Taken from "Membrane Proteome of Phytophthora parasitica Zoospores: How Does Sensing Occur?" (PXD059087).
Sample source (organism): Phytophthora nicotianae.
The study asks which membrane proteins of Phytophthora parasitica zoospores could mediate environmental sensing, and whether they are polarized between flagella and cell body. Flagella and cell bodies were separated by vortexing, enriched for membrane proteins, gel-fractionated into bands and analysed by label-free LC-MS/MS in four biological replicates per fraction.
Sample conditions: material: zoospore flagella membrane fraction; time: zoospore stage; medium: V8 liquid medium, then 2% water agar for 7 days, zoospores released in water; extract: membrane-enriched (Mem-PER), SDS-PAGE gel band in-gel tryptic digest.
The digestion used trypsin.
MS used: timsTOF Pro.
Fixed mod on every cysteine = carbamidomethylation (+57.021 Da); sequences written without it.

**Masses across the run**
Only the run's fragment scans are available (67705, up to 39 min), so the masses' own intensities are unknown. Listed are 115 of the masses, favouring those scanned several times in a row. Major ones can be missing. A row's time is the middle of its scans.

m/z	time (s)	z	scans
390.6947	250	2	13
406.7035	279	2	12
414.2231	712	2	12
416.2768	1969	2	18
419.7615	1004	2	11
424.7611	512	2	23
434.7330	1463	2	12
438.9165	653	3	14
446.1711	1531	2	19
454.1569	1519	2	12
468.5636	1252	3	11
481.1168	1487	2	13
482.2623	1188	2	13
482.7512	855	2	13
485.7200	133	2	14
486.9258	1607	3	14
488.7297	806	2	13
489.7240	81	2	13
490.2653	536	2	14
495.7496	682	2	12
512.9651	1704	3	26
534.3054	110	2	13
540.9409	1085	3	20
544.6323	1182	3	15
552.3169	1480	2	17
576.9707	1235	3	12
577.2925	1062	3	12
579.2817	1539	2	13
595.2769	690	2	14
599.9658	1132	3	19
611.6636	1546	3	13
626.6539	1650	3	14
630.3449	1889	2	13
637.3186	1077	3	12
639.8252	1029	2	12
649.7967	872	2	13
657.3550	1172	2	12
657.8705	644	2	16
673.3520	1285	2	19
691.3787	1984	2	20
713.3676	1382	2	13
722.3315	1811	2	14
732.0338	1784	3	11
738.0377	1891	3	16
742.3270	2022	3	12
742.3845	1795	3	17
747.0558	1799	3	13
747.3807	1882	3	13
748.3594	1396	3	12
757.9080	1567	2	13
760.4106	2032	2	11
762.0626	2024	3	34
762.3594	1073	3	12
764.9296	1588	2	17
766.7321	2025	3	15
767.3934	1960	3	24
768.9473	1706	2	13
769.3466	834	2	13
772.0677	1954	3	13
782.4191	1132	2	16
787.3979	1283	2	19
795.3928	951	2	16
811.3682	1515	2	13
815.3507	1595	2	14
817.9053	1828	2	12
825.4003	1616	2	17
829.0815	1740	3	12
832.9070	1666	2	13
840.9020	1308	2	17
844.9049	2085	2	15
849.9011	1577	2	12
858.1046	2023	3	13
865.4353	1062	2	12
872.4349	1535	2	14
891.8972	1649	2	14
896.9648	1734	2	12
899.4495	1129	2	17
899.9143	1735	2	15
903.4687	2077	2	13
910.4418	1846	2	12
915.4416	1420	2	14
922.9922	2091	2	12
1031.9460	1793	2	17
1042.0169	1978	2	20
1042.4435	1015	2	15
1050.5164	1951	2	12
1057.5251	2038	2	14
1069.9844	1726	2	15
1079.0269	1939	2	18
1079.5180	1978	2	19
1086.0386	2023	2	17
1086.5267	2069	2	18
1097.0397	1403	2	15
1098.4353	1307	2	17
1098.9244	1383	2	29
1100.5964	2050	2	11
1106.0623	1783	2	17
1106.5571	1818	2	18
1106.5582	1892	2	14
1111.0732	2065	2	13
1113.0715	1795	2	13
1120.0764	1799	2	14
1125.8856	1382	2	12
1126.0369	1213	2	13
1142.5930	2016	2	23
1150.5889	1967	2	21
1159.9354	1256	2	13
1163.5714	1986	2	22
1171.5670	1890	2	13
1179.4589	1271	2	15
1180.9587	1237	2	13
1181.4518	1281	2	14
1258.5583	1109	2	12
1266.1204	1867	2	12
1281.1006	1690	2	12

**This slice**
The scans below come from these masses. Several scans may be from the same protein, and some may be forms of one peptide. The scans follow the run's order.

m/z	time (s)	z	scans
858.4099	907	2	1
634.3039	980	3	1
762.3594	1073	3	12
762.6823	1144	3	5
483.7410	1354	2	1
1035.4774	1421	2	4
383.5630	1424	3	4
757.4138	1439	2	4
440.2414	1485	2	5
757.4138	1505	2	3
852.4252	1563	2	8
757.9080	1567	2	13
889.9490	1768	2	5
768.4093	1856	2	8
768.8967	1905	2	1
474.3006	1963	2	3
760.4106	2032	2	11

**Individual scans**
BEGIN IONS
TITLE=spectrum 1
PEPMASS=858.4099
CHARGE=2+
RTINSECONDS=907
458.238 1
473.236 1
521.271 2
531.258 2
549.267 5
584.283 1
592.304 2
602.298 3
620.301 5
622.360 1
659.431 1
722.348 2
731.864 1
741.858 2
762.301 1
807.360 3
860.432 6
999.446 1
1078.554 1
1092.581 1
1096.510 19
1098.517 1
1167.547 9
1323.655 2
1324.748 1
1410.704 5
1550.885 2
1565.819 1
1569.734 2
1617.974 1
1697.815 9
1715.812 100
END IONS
Peptide: FSASGVAPNYTYSHSK (fairly high)
Source protein: Uncharacterized protein (L914_05312, W2JF38)
Peak labels:
  458.24 y4
  722.35 y6
  999.45 y8
  1096.51 y9
  1167.55 y10
  584.28 y10^2+
  1323.66 y12
  549.27 b6
  620.30 b7
  531.26 b6-H2O
  602.30 b7-H2O
  521.27 a6
  1715.81 precursor

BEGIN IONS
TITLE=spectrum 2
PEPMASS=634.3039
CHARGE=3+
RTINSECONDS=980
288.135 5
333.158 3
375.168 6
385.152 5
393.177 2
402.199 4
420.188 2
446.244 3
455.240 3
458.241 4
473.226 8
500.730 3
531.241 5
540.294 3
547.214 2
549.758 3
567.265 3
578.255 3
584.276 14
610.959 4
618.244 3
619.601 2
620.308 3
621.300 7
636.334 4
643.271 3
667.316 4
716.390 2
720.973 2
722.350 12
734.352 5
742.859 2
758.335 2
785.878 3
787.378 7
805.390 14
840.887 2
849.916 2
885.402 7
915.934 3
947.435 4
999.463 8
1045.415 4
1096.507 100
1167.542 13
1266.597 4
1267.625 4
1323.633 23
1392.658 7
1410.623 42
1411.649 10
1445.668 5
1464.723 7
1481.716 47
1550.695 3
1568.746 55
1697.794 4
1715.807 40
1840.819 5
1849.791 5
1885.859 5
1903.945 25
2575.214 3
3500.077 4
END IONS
Relative to scan 1, the neutral mass is about 185.08 Da heavier. Shared peaks include scan 1's y4, y6, y8, y9, y10, y10^2+ and y12. Shifted by that mass: that scan's b6 to 734.35 (b8 here), b7 to 805.39 (b9 here).
Peptide: ANFSASGVAPNYTYSHSK (high)
Source protein: Uncharacterized protein (L914_05312, W2JF38)
Peak labels:
  458.24 y4
  621.30 y5
  722.35 y6
  885.40 y7
  999.46 y8
  1096.51 y9
  1167.54 y10
  584.28 y10^2+
  1266.60 y11
  1323.63 y12
  1481.72 y14
  1568.75 y15
  1715.81 y16
  333.16 b3
  420.19 b4
  578.26 b6
  734.35 b8
  805.39 b9
  1392.66 y13-H2O
  1550.70 y15-H2O
  1697.79 y16-H2O
  618.24 b7-NH3
  787.38 b9-H2O
  375.17 int. PNY
  393.18 int. FSAS

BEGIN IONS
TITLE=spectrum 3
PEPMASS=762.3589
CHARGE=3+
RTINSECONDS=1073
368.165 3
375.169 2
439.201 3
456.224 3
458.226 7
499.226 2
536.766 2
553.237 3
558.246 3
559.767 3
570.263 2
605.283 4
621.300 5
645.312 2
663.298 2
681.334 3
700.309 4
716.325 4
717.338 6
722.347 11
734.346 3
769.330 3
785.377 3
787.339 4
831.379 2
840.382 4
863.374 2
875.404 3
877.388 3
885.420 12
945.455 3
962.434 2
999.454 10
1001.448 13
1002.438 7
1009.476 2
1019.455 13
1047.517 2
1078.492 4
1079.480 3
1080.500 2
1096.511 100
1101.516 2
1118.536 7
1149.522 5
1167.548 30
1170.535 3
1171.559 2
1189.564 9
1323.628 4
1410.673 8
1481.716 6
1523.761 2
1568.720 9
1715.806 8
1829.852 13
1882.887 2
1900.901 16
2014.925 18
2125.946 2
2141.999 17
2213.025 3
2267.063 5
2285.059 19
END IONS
Relative to scan 2, the neutral mass is about 384.16 Da heavier. Shared peaks include scan 2's y7, y8, y9, y10, y12, y14, y15 and y16. Shifted by that mass: scan 2's b3 to 717.34 (b8 here), b6 to 962.43 (b11 here), b8 to 1118.54 (b13 here), b9 to 1189.56 (b14 here).
Peptide: AAGANANFSASGVAPNYTYSHSK (high)
Source protein: Uncharacterized protein (L914_05312, W2JF38)
Peak labels:
  621.30 y5
  722.35 y6
  885.42 y7
  999.45 y8
  1096.51 y9
  1167.55 y10
  1323.63 y12
  1410.67 y13
  1481.72 y14
  1568.72 y15
  1715.81 y16
  1829.85 y17
  1900.90 y18
  2014.93 y19
  456.22 b6
  570.26 b7
  717.34 b8
  875.40 b10
  962.43 b11
  1019.46 b12
  1118.54 b13
  1189.56 b14
  1078.49 y9-H2O
  1079.48 y9-NH3
  1149.52 y10-H2O
  1882.89 y18-H2O
  2125.95 y21-NH3
  439.20 b6-NH3
  553.24 b7-NH3
  700.31 b8-NH3
  787.34 b9-NH3
  1001.45 b12-H2O
  1002.44 b12-NH3
  1101.52 b13-NH3
  1171.56 b14-H2O
  2285.06 precursor
  375.17 int. PNY

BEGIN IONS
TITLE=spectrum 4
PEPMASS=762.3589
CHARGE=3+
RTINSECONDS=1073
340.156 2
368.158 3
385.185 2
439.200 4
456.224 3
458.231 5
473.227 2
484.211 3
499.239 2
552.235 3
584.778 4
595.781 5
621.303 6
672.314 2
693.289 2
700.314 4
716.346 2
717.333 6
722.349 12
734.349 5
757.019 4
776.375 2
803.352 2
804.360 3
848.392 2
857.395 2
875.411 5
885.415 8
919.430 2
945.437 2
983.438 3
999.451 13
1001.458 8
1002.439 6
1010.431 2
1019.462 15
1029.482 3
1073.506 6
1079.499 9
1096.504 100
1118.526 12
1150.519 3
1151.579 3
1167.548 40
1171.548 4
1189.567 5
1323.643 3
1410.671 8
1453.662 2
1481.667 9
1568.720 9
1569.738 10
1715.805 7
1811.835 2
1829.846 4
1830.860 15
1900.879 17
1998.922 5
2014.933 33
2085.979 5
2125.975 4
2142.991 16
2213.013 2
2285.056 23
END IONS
The same precursor as scan 3 and at about the same time. Shared peaks include scan 3's y10, y12, y13, y15, y16, y17, y18 and y19.
Peptide: AAGANANFSASGVAPNYTYSHSK (high)
Source protein: Uncharacterized protein (L914_05312, W2JF38)
Peak labels:
  458.23 y4
  621.30 y5
  722.35 y6
  885.42 y7
  999.45 y8
  1096.50 y9
  1167.55 y10
  1323.64 y12
  1410.67 y13
  1568.72 y15
  1715.81 y16
  1829.85 y17
  1900.88 y18
  2014.93 y19
  2085.98 y20
  2142.99 y21
  385.19 b5
  456.22 b6
  717.33 b8
  804.36 b9
  875.41 b10
  1019.46 b12
  1118.53 b13
  1189.57 b14
  1079.50 y9-NH3
  1150.52 y10-NH3
  1811.84 y17-H2O
  2125.98 y21-NH3
  368.16 b5-NH3
  439.20 b6-NH3
  700.31 b8-NH3
  857.40 b10-H2O
  1001.46 b12-H2O
  1002.44 b12-NH3
  1171.55 b14-H2O
  776.38 a9
  2285.06 precursor

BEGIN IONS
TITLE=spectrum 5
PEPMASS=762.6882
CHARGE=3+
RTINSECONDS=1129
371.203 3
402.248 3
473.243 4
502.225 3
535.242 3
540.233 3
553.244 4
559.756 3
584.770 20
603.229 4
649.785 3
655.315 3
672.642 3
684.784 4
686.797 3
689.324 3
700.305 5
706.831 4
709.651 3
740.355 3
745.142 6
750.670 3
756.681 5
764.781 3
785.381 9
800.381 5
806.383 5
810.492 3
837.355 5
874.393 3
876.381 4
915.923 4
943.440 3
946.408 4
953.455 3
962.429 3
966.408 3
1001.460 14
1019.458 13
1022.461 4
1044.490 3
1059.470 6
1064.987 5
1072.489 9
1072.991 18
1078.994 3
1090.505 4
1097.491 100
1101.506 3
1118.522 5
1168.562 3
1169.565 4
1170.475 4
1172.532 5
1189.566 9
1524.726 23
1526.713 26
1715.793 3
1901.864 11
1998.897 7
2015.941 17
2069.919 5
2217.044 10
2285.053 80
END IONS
Peptide: AAGANANFSASGVAPN(deam)YTYSHSK (very low)
Source protein: Uncharacterized protein (L914_05312, W2JF38), if the peptide is right
Peak labels:
  371.20 y3
  1097.49 y9
  584.77 y10^2+
  915.92 y17^2+
  1901.86 y18
  2015.94 y19
  1072.49 y21^2+
  962.43 b11
  1019.46 b12
  1118.52 b13
  1189.57 b14
  540.23 y9-H2O^2+
  1998.90 y19-NH3
  2069.92 y20-NH3
  553.24 b7-NH3
  700.31 b8-NH3
  1001.46 b12-H2O
  1101.51 b13-NH3
  1172.53 b14-NH3
  756.68 precursor-H2O^3+
  1072.99 y21^2+ 13C

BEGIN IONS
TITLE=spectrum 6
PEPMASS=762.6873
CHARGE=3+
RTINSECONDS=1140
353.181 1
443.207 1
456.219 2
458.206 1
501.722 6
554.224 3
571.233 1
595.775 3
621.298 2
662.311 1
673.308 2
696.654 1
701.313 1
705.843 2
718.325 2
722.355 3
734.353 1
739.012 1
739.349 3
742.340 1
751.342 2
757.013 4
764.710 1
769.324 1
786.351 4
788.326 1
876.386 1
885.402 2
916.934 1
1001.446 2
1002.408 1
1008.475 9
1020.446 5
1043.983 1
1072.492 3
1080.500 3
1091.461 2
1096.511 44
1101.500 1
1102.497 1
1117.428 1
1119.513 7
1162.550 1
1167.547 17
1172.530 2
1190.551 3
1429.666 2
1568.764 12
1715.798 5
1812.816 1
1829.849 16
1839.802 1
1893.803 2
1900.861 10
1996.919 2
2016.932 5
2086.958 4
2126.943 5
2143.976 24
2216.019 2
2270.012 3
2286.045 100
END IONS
Against scan 3, this peptide measures about 0.99 Da heavier. Recurring here: that scan's b6, y5, y6, y7, y9, y10 and y16. Moved by the same mass: scan 3's b8 to 718.33, b10 to 876.39, b12 to 1020.45, b13 to 1119.51, b14 to 1190.55.
Peptide: AAGANAN(deam)FSASGVAPNYTYSHSK (low) or AAGAN(deam)ANFSASGVAPNYTYSHSK (low)
Source protein: Uncharacterized protein (L914_05312, W2JF38)
Peak labels for the first candidate:
  621.30 y5
  722.36 y6
  885.40 y7
  443.21 y7^2+
  1096.51 y9
  1167.55 y10
  662.31 y12^2+
  705.84 y13^2+
  1568.76 y15
  1715.80 y16
  1008.48 y19^2+
  2086.96 y20
  1043.98 y20^2+
  2143.98 y21
  1072.49 y21^2+
  739.01 y22^3+
  456.22 b6
  718.33 b8
  876.39 b10
  1020.45 b12
  1119.51 b13
  1190.55 b14
  1812.82 y17-H2O
  2126.94 y21-NH3
  554.22 b7-NH3
  788.33 b9-NH3
  1002.41 b12-H2O
  1101.50 b13-H2O
  1102.50 b13-NH3
  1172.53 b14-H2O
  1162.55 a14
  757.01 precursor-NH3^3+
  2286.05 precursor
  739.35 y22^3+ 13C

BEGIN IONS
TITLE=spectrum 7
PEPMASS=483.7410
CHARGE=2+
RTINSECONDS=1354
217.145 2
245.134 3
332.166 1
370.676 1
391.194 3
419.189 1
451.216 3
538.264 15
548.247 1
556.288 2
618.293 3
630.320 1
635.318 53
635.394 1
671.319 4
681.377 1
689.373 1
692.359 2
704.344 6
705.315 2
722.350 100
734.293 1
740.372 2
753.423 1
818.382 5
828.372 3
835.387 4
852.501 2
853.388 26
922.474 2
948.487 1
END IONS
Peptide: LMSPFTDR (high)
Source protein: Uncharacterized protein (L914_05312, W2JF38)
Peak labels:
  391.19 y3
  538.26 y4
  635.32 y5
  722.35 y6
  853.39 y7
  245.13 b2
  332.17 b3
  618.29 y5-NH3
  704.34 y6-H2O
  705.32 y6-NH3
  835.39 y7-H2O

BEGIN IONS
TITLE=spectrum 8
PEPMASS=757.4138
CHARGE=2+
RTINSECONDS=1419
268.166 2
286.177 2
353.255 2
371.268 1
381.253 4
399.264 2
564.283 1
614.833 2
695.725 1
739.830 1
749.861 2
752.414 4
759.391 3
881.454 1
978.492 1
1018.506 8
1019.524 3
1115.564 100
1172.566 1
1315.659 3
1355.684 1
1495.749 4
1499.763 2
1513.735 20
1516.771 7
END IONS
Peptide: VVSIPPSGNVQNFR (fairly high)
Source protein: Uncharacterized protein (L914_05312, W2JF38)
Peak labels:
  564.28 y4
  1018.51 y9
  1115.56 y10
  614.83 y11^2+
  1315.66 y12
  286.18 b3
  399.26 b4
  268.17 b3-H2O
  381.25 b4-H2O
  371.27 a4

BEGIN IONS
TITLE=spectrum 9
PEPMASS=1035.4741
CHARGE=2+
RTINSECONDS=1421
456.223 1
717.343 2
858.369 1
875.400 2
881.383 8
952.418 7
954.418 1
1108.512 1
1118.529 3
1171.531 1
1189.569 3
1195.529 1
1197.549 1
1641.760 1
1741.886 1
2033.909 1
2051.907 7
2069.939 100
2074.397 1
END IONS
Relative to scan 3, this peptide measures about 215.12 Da lighter. Shared peaks include that scan's b6, b8, b10, b13 and b14. Shifted by that mass: scan 3's y9 to 881.38 (y7 here), y10 to 952.42 (y8 here), y12 to 1108.51 (y10 here), y13 to 1195.53 (y11 here).
Peptide: AAGANANFSASGVAPNYTYSH (fairly high)
Source protein: Uncharacterized protein (L914_05312, W2JF38)
Peak labels:
  881.38 y7
  952.42 y8
  1108.51 y10
  1195.53 y11
  456.22 b6
  717.34 b8
  875.40 b10
  1118.53 b13
  1189.57 b14
  858.37 b10-NH3
  2069.94 precursor

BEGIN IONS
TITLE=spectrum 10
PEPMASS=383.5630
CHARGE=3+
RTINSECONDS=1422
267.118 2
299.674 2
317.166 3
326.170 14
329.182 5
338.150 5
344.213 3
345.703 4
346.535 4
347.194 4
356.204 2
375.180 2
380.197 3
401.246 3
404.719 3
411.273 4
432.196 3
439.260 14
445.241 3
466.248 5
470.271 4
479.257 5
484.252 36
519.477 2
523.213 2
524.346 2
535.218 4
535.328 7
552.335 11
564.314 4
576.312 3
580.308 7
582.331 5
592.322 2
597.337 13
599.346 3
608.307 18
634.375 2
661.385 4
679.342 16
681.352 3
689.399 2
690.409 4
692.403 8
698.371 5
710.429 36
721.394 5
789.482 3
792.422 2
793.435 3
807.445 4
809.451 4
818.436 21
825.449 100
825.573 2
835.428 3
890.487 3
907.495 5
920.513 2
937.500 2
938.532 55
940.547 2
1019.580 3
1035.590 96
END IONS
Peptide: IPIDLIHEAK (high)
Source protein: Uncharacterized protein (L914_05312, W2JF38)
Peak labels:
  347.19 y3
  484.25 y4
  597.34 y5
  710.43 y6
  825.45 y7
  938.53 y8
  1035.59 y9
  439.26 b4
  552.34 b5
  329.18 y3-H2O
  466.25 y4-H2O
  580.31 y5-NH3
  692.40 y6-H2O
  807.45 y7-H2O
  404.72 y7-NH3^2+
  920.51 y8-H2O
  524.35 a5
  326.17 int. PID
  380.20 int. IHE
  689.40 int. PIDLIH

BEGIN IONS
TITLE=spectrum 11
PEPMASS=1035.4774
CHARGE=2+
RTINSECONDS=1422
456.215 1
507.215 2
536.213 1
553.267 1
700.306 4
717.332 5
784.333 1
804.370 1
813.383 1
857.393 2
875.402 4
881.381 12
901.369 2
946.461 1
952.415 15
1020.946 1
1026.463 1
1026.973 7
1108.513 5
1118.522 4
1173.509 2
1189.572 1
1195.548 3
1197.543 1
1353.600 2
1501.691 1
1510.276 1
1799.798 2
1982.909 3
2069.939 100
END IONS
The same precursor as scan 9 and at about the same time. Recurring here: scan 9's b8, b10, b13, b14, y7, y8, y10 and y11.
Peptide: AAGANANFSASGVAPNYTYSH (high)
Source protein: Uncharacterized protein (L914_05312, W2JF38)
Peak labels:
  507.22 y4
  784.33 y6
  881.38 y7
  952.42 y8
  1108.51 y10
  1195.55 y11
  1353.60 y13
  1799.80 y17
  456.22 b6
  717.33 b8
  804.37 b9
  875.40 b10
  1118.52 b13
  1189.57 b14
  700.31 b8-NH3
  857.39 b10-H2O
  1026.46 precursor-H2O^2+
  1026.97 precursor-NH3^2+
  2069.94 precursor

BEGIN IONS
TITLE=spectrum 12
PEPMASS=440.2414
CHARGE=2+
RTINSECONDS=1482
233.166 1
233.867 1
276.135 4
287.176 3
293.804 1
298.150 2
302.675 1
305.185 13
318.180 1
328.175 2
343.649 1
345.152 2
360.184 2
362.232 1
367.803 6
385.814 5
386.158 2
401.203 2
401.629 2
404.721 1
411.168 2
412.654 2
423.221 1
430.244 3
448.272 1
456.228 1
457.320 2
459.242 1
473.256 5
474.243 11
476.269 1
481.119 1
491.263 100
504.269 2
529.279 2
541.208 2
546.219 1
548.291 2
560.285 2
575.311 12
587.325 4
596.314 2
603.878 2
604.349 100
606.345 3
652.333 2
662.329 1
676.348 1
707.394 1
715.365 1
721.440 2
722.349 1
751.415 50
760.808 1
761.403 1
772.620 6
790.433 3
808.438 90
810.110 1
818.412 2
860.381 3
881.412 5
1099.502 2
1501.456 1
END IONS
Peptide: AGFIWTGK (high)
Source protein: Uncharacterized protein (L914_05312, W2JF38)
Peak labels:
  305.19 y3
  491.26 y4
  604.35 y5
  302.68 y5^2+
  751.42 y6
  808.44 y7
  404.72 y7^2+
  276.14 b3
  676.35 b6
  287.18 y3-H2O
  473.26 y4-H2O
  587.33 y5-NH3
  790.43 y7-H2O
  715.37 b7-H2O
  318.18 int. GFI
  548.29 int. FIWT

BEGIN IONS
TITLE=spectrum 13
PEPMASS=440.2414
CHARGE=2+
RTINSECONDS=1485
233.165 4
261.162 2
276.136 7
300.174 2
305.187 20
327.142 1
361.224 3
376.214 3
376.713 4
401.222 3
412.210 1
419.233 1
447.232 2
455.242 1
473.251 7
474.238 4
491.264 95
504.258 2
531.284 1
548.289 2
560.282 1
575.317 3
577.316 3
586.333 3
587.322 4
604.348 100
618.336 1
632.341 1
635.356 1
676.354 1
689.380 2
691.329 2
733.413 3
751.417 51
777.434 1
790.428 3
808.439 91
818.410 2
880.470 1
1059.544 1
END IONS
Same precursor as scan 12 and at about the same time. Recurring here: scan 12's b3, b6, y3, y4, y5, y6 and y7.
Peptide: AGFIWTGK (high)
Source protein: Uncharacterized protein (L914_05312, W2JF38)
Peak labels:
  305.19 y3
  491.26 y4
  604.35 y5
  751.42 y6
  376.21 y6^2+
  808.44 y7
  276.14 b3
  676.35 b6
  473.25 y4-H2O
  474.24 y4-NH3
  586.33 y5-H2O
  587.32 y5-NH3
  733.41 y6-H2O
  790.43 y7-H2O
  233.17 int. FI-CO
  261.16 int. FI
  300.17 int. IW
  401.22 int. IWT
  548.29 int. FIWT

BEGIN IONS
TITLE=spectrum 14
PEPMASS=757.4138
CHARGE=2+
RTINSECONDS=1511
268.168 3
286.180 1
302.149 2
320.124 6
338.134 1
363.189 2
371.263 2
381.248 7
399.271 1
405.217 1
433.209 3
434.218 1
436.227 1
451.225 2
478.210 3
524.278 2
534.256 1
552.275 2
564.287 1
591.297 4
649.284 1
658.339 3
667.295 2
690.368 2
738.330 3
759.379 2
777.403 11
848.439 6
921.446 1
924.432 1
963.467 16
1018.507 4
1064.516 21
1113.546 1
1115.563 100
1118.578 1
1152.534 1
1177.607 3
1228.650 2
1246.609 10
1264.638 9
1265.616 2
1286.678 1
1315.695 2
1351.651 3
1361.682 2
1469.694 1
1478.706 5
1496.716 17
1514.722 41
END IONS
Same precursor as scan 8, but 2 min later. Recurring here: scan 8's b3, y4, y9 and y10.
Peptide: VVSIPPSGNVQNFR (high)
Source protein: Uncharacterized protein (L914_05312, W2JF38)
Peak labels:
  436.23 y3
  564.29 y4
  777.40 y6
  921.45 y8
  1018.51 y9
  1115.56 y10
  1228.65 y11
  1315.70 y12
  658.34 y12^2+
  286.18 b3
  268.17 b3-H2O
  381.25 b4-H2O
  552.28 int. PPSGNV
Probable co-eluting peptide: YSSLTDASVLDTDK, 2+, precursor 757.87. Ions: b3 338.13, y3 363.19, y5 591.30, b6 667.30, y6 690.37, b7 738.33, y8 848.44, b9 924.43, y9 963.47, y10 1064.52

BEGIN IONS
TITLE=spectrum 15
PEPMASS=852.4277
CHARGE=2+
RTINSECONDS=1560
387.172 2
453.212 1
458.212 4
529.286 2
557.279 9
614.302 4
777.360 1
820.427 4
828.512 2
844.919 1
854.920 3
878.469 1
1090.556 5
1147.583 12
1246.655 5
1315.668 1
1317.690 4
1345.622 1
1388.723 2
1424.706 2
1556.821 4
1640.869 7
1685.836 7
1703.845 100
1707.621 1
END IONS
Peptide: M(ox)PAAAVGPDVQVVYDR (high)
Source protein: Uncharacterized protein (L914_05312, W2JF38)
Peak labels:
  453.21 y3
  878.47 y7
  1090.56 y9
  1147.58 y10
  1246.66 y11
  1317.69 y12
  1388.72 y13
  1556.82 y15
  387.17 b4
  458.21 b5
  557.28 b6
  614.30 b7
  529.29 a6
  820.43 precursor-CH4SO^2+
  1703.85 precursor

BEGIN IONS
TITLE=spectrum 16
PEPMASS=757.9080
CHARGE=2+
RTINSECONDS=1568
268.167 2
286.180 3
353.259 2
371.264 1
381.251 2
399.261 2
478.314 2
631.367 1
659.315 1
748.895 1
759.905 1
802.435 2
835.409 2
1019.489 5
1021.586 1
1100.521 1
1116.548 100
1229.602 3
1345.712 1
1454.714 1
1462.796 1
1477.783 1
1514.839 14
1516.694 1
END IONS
Peptide: VVSIPPSGNVQ(deam)NFR (very low) or VVSIPPSGN(deam)VQNFR (very low) or VVSIPPSGNVQN(deam)FR (very low)
Source protein: Uncharacterized protein (L914_05312, W2JF38)
Peak labels for the first candidate:
  835.41 y7
  1019.49 y9
  1116.55 y10
  286.18 b3
  399.26 b4
  268.17 b3-H2O
  381.25 b4-H2O
  371.26 a4
  748.90 precursor-H2O^2+

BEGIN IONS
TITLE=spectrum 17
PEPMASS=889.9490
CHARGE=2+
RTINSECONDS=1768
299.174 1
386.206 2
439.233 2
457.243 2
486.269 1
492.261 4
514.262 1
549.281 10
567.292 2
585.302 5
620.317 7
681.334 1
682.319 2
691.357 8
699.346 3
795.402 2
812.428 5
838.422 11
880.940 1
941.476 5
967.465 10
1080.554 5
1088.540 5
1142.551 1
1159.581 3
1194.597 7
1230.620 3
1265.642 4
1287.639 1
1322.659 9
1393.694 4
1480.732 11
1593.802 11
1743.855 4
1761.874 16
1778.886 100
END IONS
Peptide: GQLSAGANLEFAAGPYGR (high)
Source protein: Uncharacterized protein (L914_05312, W2JF38)
Peak labels:
  492.26 y4
  549.28 y5
  620.32 y6
  691.36 y7
  838.42 y8
  967.47 y9
  1080.55 y10
  1194.60 y11
  1265.64 y12
  1322.66 y13
  1393.69 y14
  1480.73 y15
  1593.80 y16
  299.17 b3
  386.21 b4
  457.24 b5
  514.26 b6
  585.30 b7
  699.35 b8
  812.43 b9
  941.48 b10
  1088.54 b11
  1159.58 b12
  1230.62 b13
  1287.64 b14
  439.23 b5-H2O
  567.29 b7-H2O
  681.33 b8-H2O
  682.32 b8-NH3
  795.40 b9-NH3
  1142.55 b12-NH3
  486.27 a6
  880.94 precursor-H2O^2+
  1778.89 precursor

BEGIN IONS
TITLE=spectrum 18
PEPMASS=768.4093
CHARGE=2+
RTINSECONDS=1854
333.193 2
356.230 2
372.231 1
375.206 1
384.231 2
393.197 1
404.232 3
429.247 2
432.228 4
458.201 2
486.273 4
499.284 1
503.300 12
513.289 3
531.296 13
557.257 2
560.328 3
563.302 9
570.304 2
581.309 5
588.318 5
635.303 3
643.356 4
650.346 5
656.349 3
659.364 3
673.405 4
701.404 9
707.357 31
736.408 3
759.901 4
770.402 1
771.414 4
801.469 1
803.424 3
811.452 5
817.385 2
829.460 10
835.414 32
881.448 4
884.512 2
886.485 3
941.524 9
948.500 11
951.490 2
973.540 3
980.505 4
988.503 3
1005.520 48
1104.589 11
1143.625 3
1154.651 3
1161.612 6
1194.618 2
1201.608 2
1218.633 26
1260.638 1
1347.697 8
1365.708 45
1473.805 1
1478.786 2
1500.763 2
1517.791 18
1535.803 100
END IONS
Peptide: GLFGGVGLQGSGIM(ox)AR (high)
Source protein: Uncharacterized protein (L914_05312, W2JF38)
Peak labels:
  393.20 y3
  563.30 y5
  707.36 y7
  835.41 y8
  948.50 y9
  1005.52 y10
  1104.59 y11
  1161.61 y12
  581.31 y12^2+
  1218.63 y13
  1365.71 y14
  1478.79 y15
  375.21 b4
  432.23 b5
  531.30 b6
  588.32 b7
  701.40 b8
  829.46 b9
  886.49 b10
  1143.63 b13
  643.36 y7-CH4SO
  771.41 y8-CH4SO
  941.52 y10-CH4SO
  988.50 y10-NH3
  1201.61 y13-NH3
  1347.70 y14-H2O
  513.29 b6-H2O
  570.30 b7-H2O
  811.45 b9-H2O
  404.23 a5
  503.30 a6
  673.41 a8
  801.47 a9
  736.41 precursor-CH4SO^2+
  759.90 precursor-NH3^2+
  1535.80 precursor

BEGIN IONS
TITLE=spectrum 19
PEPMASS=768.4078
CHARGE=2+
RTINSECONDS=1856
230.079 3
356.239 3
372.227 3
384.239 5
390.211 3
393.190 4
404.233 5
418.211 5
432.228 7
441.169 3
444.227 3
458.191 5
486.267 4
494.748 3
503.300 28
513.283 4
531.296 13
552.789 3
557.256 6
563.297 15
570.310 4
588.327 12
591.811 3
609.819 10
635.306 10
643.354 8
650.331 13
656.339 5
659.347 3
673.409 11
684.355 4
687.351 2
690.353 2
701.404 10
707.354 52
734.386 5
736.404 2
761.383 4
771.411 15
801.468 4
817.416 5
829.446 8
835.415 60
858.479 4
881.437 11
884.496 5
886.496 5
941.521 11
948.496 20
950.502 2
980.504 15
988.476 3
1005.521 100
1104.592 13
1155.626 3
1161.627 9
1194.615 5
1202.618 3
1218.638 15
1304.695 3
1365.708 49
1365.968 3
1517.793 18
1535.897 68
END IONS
Same precursor as scan 18 and at about the same time. Recurring here: that scan's y7, y8, y9, y10, y11, y12, y13 and y14.
Peptide: GLFGGVGLQGSGIM(ox)AR (high)
Source protein: Uncharacterized protein (L914_05312, W2JF38)
Peak labels:
  393.19 y3
  563.30 y5
  650.33 y6
  707.35 y7
  835.42 y8
  418.21 y8^2+
  948.50 y9
  1005.52 y10
  1104.59 y11
  552.79 y11^2+
  1161.63 y12
  1218.64 y13
  609.82 y13^2+
  1365.71 y14
  432.23 b5
  531.30 b6
  588.33 b7
  701.40 b8
  829.45 b9
  886.50 b10
  643.35 y7-CH4SO
  771.41 y8-CH4SO
  817.42 y8-H2O
  884.50 y9-CH4SO
  941.52 y10-CH4SO
  988.48 y10-NH3
  494.75 y10-NH3^2+
  513.28 b6-H2O
  570.31 b7-H2O
  404.23 a5
  503.30 a6
  673.41 a8
  801.47 a9
  736.40 precursor-CH4SO^2+

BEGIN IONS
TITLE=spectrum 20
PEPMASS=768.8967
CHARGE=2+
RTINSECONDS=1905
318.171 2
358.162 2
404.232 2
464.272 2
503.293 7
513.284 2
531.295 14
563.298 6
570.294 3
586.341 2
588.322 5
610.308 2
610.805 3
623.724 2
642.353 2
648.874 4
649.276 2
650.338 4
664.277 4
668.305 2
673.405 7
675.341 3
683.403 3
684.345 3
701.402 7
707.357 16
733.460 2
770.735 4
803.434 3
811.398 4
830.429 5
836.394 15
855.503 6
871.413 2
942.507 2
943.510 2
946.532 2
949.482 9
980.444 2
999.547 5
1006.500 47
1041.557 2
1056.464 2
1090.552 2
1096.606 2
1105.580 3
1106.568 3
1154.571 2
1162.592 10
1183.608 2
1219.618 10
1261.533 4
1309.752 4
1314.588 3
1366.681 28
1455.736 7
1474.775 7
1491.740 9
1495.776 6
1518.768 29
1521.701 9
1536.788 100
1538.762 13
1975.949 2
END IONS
Compared with scan 18, the neutral mass is about 0.97 Da heavier. The peaks in common include that scan's b6, b7, b8, y5 and y7. Shifted by that mass: scan 18's b9 to 830.43, y8 to 836.39, y9 to 949.48, y10 to 1006.50, y11 to 1105.58.
Peptide: GLFGGVGLQ(deam)GSGIM(ox)AR (high)
Source protein: Uncharacterized protein (L914_05312, W2JF38)
Peak labels:
  563.30 y5
  650.34 y6
  707.36 y7
  836.39 y8
  949.48 y9
  1006.50 y10
  1105.58 y11
  1162.59 y12
  1219.62 y13
  610.31 y13^2+
  1366.68 y14
  531.30 b6
  588.32 b7
  701.40 b8
  830.43 b9
  942.51 y10-CH4SO
  675.34 y14-NH3^2+
  513.28 b6-H2O
  570.29 b7-H2O
  673.41 a8
  1536.79 precursor

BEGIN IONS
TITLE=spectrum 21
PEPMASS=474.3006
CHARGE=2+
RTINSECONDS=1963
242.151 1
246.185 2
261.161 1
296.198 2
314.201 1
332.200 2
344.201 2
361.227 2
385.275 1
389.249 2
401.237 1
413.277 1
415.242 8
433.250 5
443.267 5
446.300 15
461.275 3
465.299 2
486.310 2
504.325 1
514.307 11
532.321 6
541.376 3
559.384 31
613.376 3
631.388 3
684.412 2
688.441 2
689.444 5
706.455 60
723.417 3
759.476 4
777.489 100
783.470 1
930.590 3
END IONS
Peptide: GLAFLTVVK (high)
Source protein: Uncharacterized protein (L914_05312, W2JF38)
Peak labels:
  246.19 y2
  446.30 y4
  559.38 y5
  706.46 y6
  777.49 y7
  389.25 y7^2+
  242.15 b3
  541.38 y5-H2O
  688.44 y6-H2O
  759.48 y7-H2O
  684.41 b7-H2O
  465.30 precursor-H2O^2+
  261.16 int. FL
  332.20 int. LAF
  413.28 int. LTVV
  433.25 int. AFLT
  461.28 int. FLTV

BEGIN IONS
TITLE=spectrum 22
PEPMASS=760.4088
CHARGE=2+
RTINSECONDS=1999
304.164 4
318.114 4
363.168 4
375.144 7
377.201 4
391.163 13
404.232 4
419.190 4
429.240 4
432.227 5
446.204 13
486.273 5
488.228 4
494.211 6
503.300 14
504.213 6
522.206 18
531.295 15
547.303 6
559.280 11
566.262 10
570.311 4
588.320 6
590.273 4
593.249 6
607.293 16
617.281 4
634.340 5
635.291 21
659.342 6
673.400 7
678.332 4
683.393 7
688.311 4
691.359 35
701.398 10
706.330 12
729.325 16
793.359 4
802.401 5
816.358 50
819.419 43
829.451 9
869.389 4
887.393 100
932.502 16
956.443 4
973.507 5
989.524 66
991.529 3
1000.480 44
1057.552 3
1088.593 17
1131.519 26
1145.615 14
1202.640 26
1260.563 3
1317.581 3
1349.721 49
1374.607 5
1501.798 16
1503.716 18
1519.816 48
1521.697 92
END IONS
Compared with scan 19, this peptide measures about 16.00 Da lighter. Shared peaks include that scan's b5, b6, b7, b8 and b9. Moved by the same mass: that scan's y3 to 377.20, y5 to 547.30, y6 to 634.34, y7 to 691.36, y8 to 819.42.
Peptide: GLFGGVGLQGSGIMAR (high)
Source protein: Uncharacterized protein (L914_05312, W2JF38)
Peak labels:
  377.20 y3
  547.30 y5
  634.34 y6
  691.36 y7
  819.42 y8
  932.50 y9
  989.52 y10
  1088.59 y11
  1145.62 y12
  1202.64 y13
  1349.72 y14
  432.23 b5
  531.30 b6
  588.32 b7
  701.40 b8
  829.45 b9
  973.51 b11
  802.40 y8-NH3
  570.31 b7-H2O
  683.39 b8-H2O
  404.23 a5
  503.30 a6
  1519.82 precursor
Probable co-eluting peptide: FGGEMIASYFDER, 2+, precursor 761.34. Ions: y2 304.16, b4 391.16, y3 419.19, b5 522.21, y4 566.26, b6 635.29, b7 706.33, y5 729.33, b8 793.36, y6 816.36, y7 887.39, y8 1000.48, y9 1131.52, y10 1260.56, y11 1317.58, y12 1374.61

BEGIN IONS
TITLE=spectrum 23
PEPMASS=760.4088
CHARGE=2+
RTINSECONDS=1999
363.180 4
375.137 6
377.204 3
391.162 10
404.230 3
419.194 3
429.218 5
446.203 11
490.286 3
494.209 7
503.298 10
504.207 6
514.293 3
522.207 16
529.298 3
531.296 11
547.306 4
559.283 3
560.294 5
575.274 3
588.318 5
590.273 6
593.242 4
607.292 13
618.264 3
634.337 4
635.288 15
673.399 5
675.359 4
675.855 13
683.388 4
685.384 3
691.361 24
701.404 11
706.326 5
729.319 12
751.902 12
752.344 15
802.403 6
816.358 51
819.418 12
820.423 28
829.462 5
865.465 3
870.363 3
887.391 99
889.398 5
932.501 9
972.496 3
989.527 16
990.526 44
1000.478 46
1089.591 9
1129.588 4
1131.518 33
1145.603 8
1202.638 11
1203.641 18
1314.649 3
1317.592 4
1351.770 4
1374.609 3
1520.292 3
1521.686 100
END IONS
Same precursor as scan 22 and at about the same time. Shared peaks include scan 22's y3, y5, y6, y7, y8, y9, y10 and y13.
Peptide: GLFGGVGLQGSGIMAR (high)
Source protein: Uncharacterized protein (L914_05312, W2JF38)
Peak labels:
  377.20 y3
  490.29 y4
  547.31 y5
  634.34 y6
  691.36 y7
  819.42 y8
  932.50 y9
  989.53 y10
  1202.64 y13
  675.36 y14^2+
  531.30 b6
  588.32 b7
  701.40 b8
  829.46 b9
  972.50 y10-NH3
  683.39 b8-H2O
  503.30 a6
  751.90 precursor-NH3^2+
Probable co-eluting peptide: FGGEMIASYFDER, 2+, precursor 761.34. Ions: b4 391.16, y3 419.19, b5 522.21, b6 635.29, b7 706.33, y6 816.36, y7 887.39, y8 1000.48, y9 1131.52, y11 1317.59, y12 1374.61

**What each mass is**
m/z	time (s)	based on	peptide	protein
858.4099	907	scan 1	FSASGVAPNYTYSHSK	Uncharacterized protein (W2JF38)
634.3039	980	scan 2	ANFSASGVAPNYTYSHSK	Uncharacterized protein (W2JF38)
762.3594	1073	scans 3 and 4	AAGANANFSASGVAPNYTYSHSK	Uncharacterized protein (W2JF38)
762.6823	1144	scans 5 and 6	AAGANAN(deam)FSASGVAPNYTYSHSK (site uncertain)	Uncharacterized protein (W2JF38)
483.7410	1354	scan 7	LMSPFTDR	Uncharacterized protein (W2JF38)
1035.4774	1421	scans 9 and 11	AAGANANFSASGVAPNYTYSH	Uncharacterized protein (W2JF38)
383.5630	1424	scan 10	IPIDLIHEAK	Uncharacterized protein (W2JF38)
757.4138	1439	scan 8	VVSIPPSGNVQNFR	Uncharacterized protein (W2JF38)
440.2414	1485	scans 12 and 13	AGFIWTGK	Uncharacterized protein (W2JF38)
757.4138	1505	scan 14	VVSIPPSGNVQNFR	Uncharacterized protein (W2JF38)
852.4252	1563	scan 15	M(ox)PAAAVGPDVQVVYDR	Uncharacterized protein (W2JF38)
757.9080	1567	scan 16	VVSIPPSGNVQ(deam)NFR (site uncertain)	Uncharacterized protein (W2JF38)
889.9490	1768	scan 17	GQLSAGANLEFAAGPYGR	Uncharacterized protein (W2JF38)
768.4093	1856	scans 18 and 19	GLFGGVGLQGSGIM(ox)AR	Uncharacterized protein (W2JF38)
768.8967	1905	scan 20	GLFGGVGLQ(deam)GSGIM(ox)AR	Uncharacterized protein (W2JF38)
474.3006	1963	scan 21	GLAFLTVVK	Uncharacterized protein (W2JF38)
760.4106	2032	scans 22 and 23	GLFGGVGLQGSGIMAR	Uncharacterized protein (W2JF38)

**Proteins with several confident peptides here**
- Scans 1, 2, 3, 4, 6, 7, 8, 9, 10, 11, 12, 13, 14, 15, 16, 17, 18, 19, 20, 21, 22 and 23: 12 peptides of Uncharacterized protein (L914_05312, W2JF38). These scans cover residues 33-59, 115-171, 209-222 and 225-248 of its 342 residues. Scan 5 may belong here too.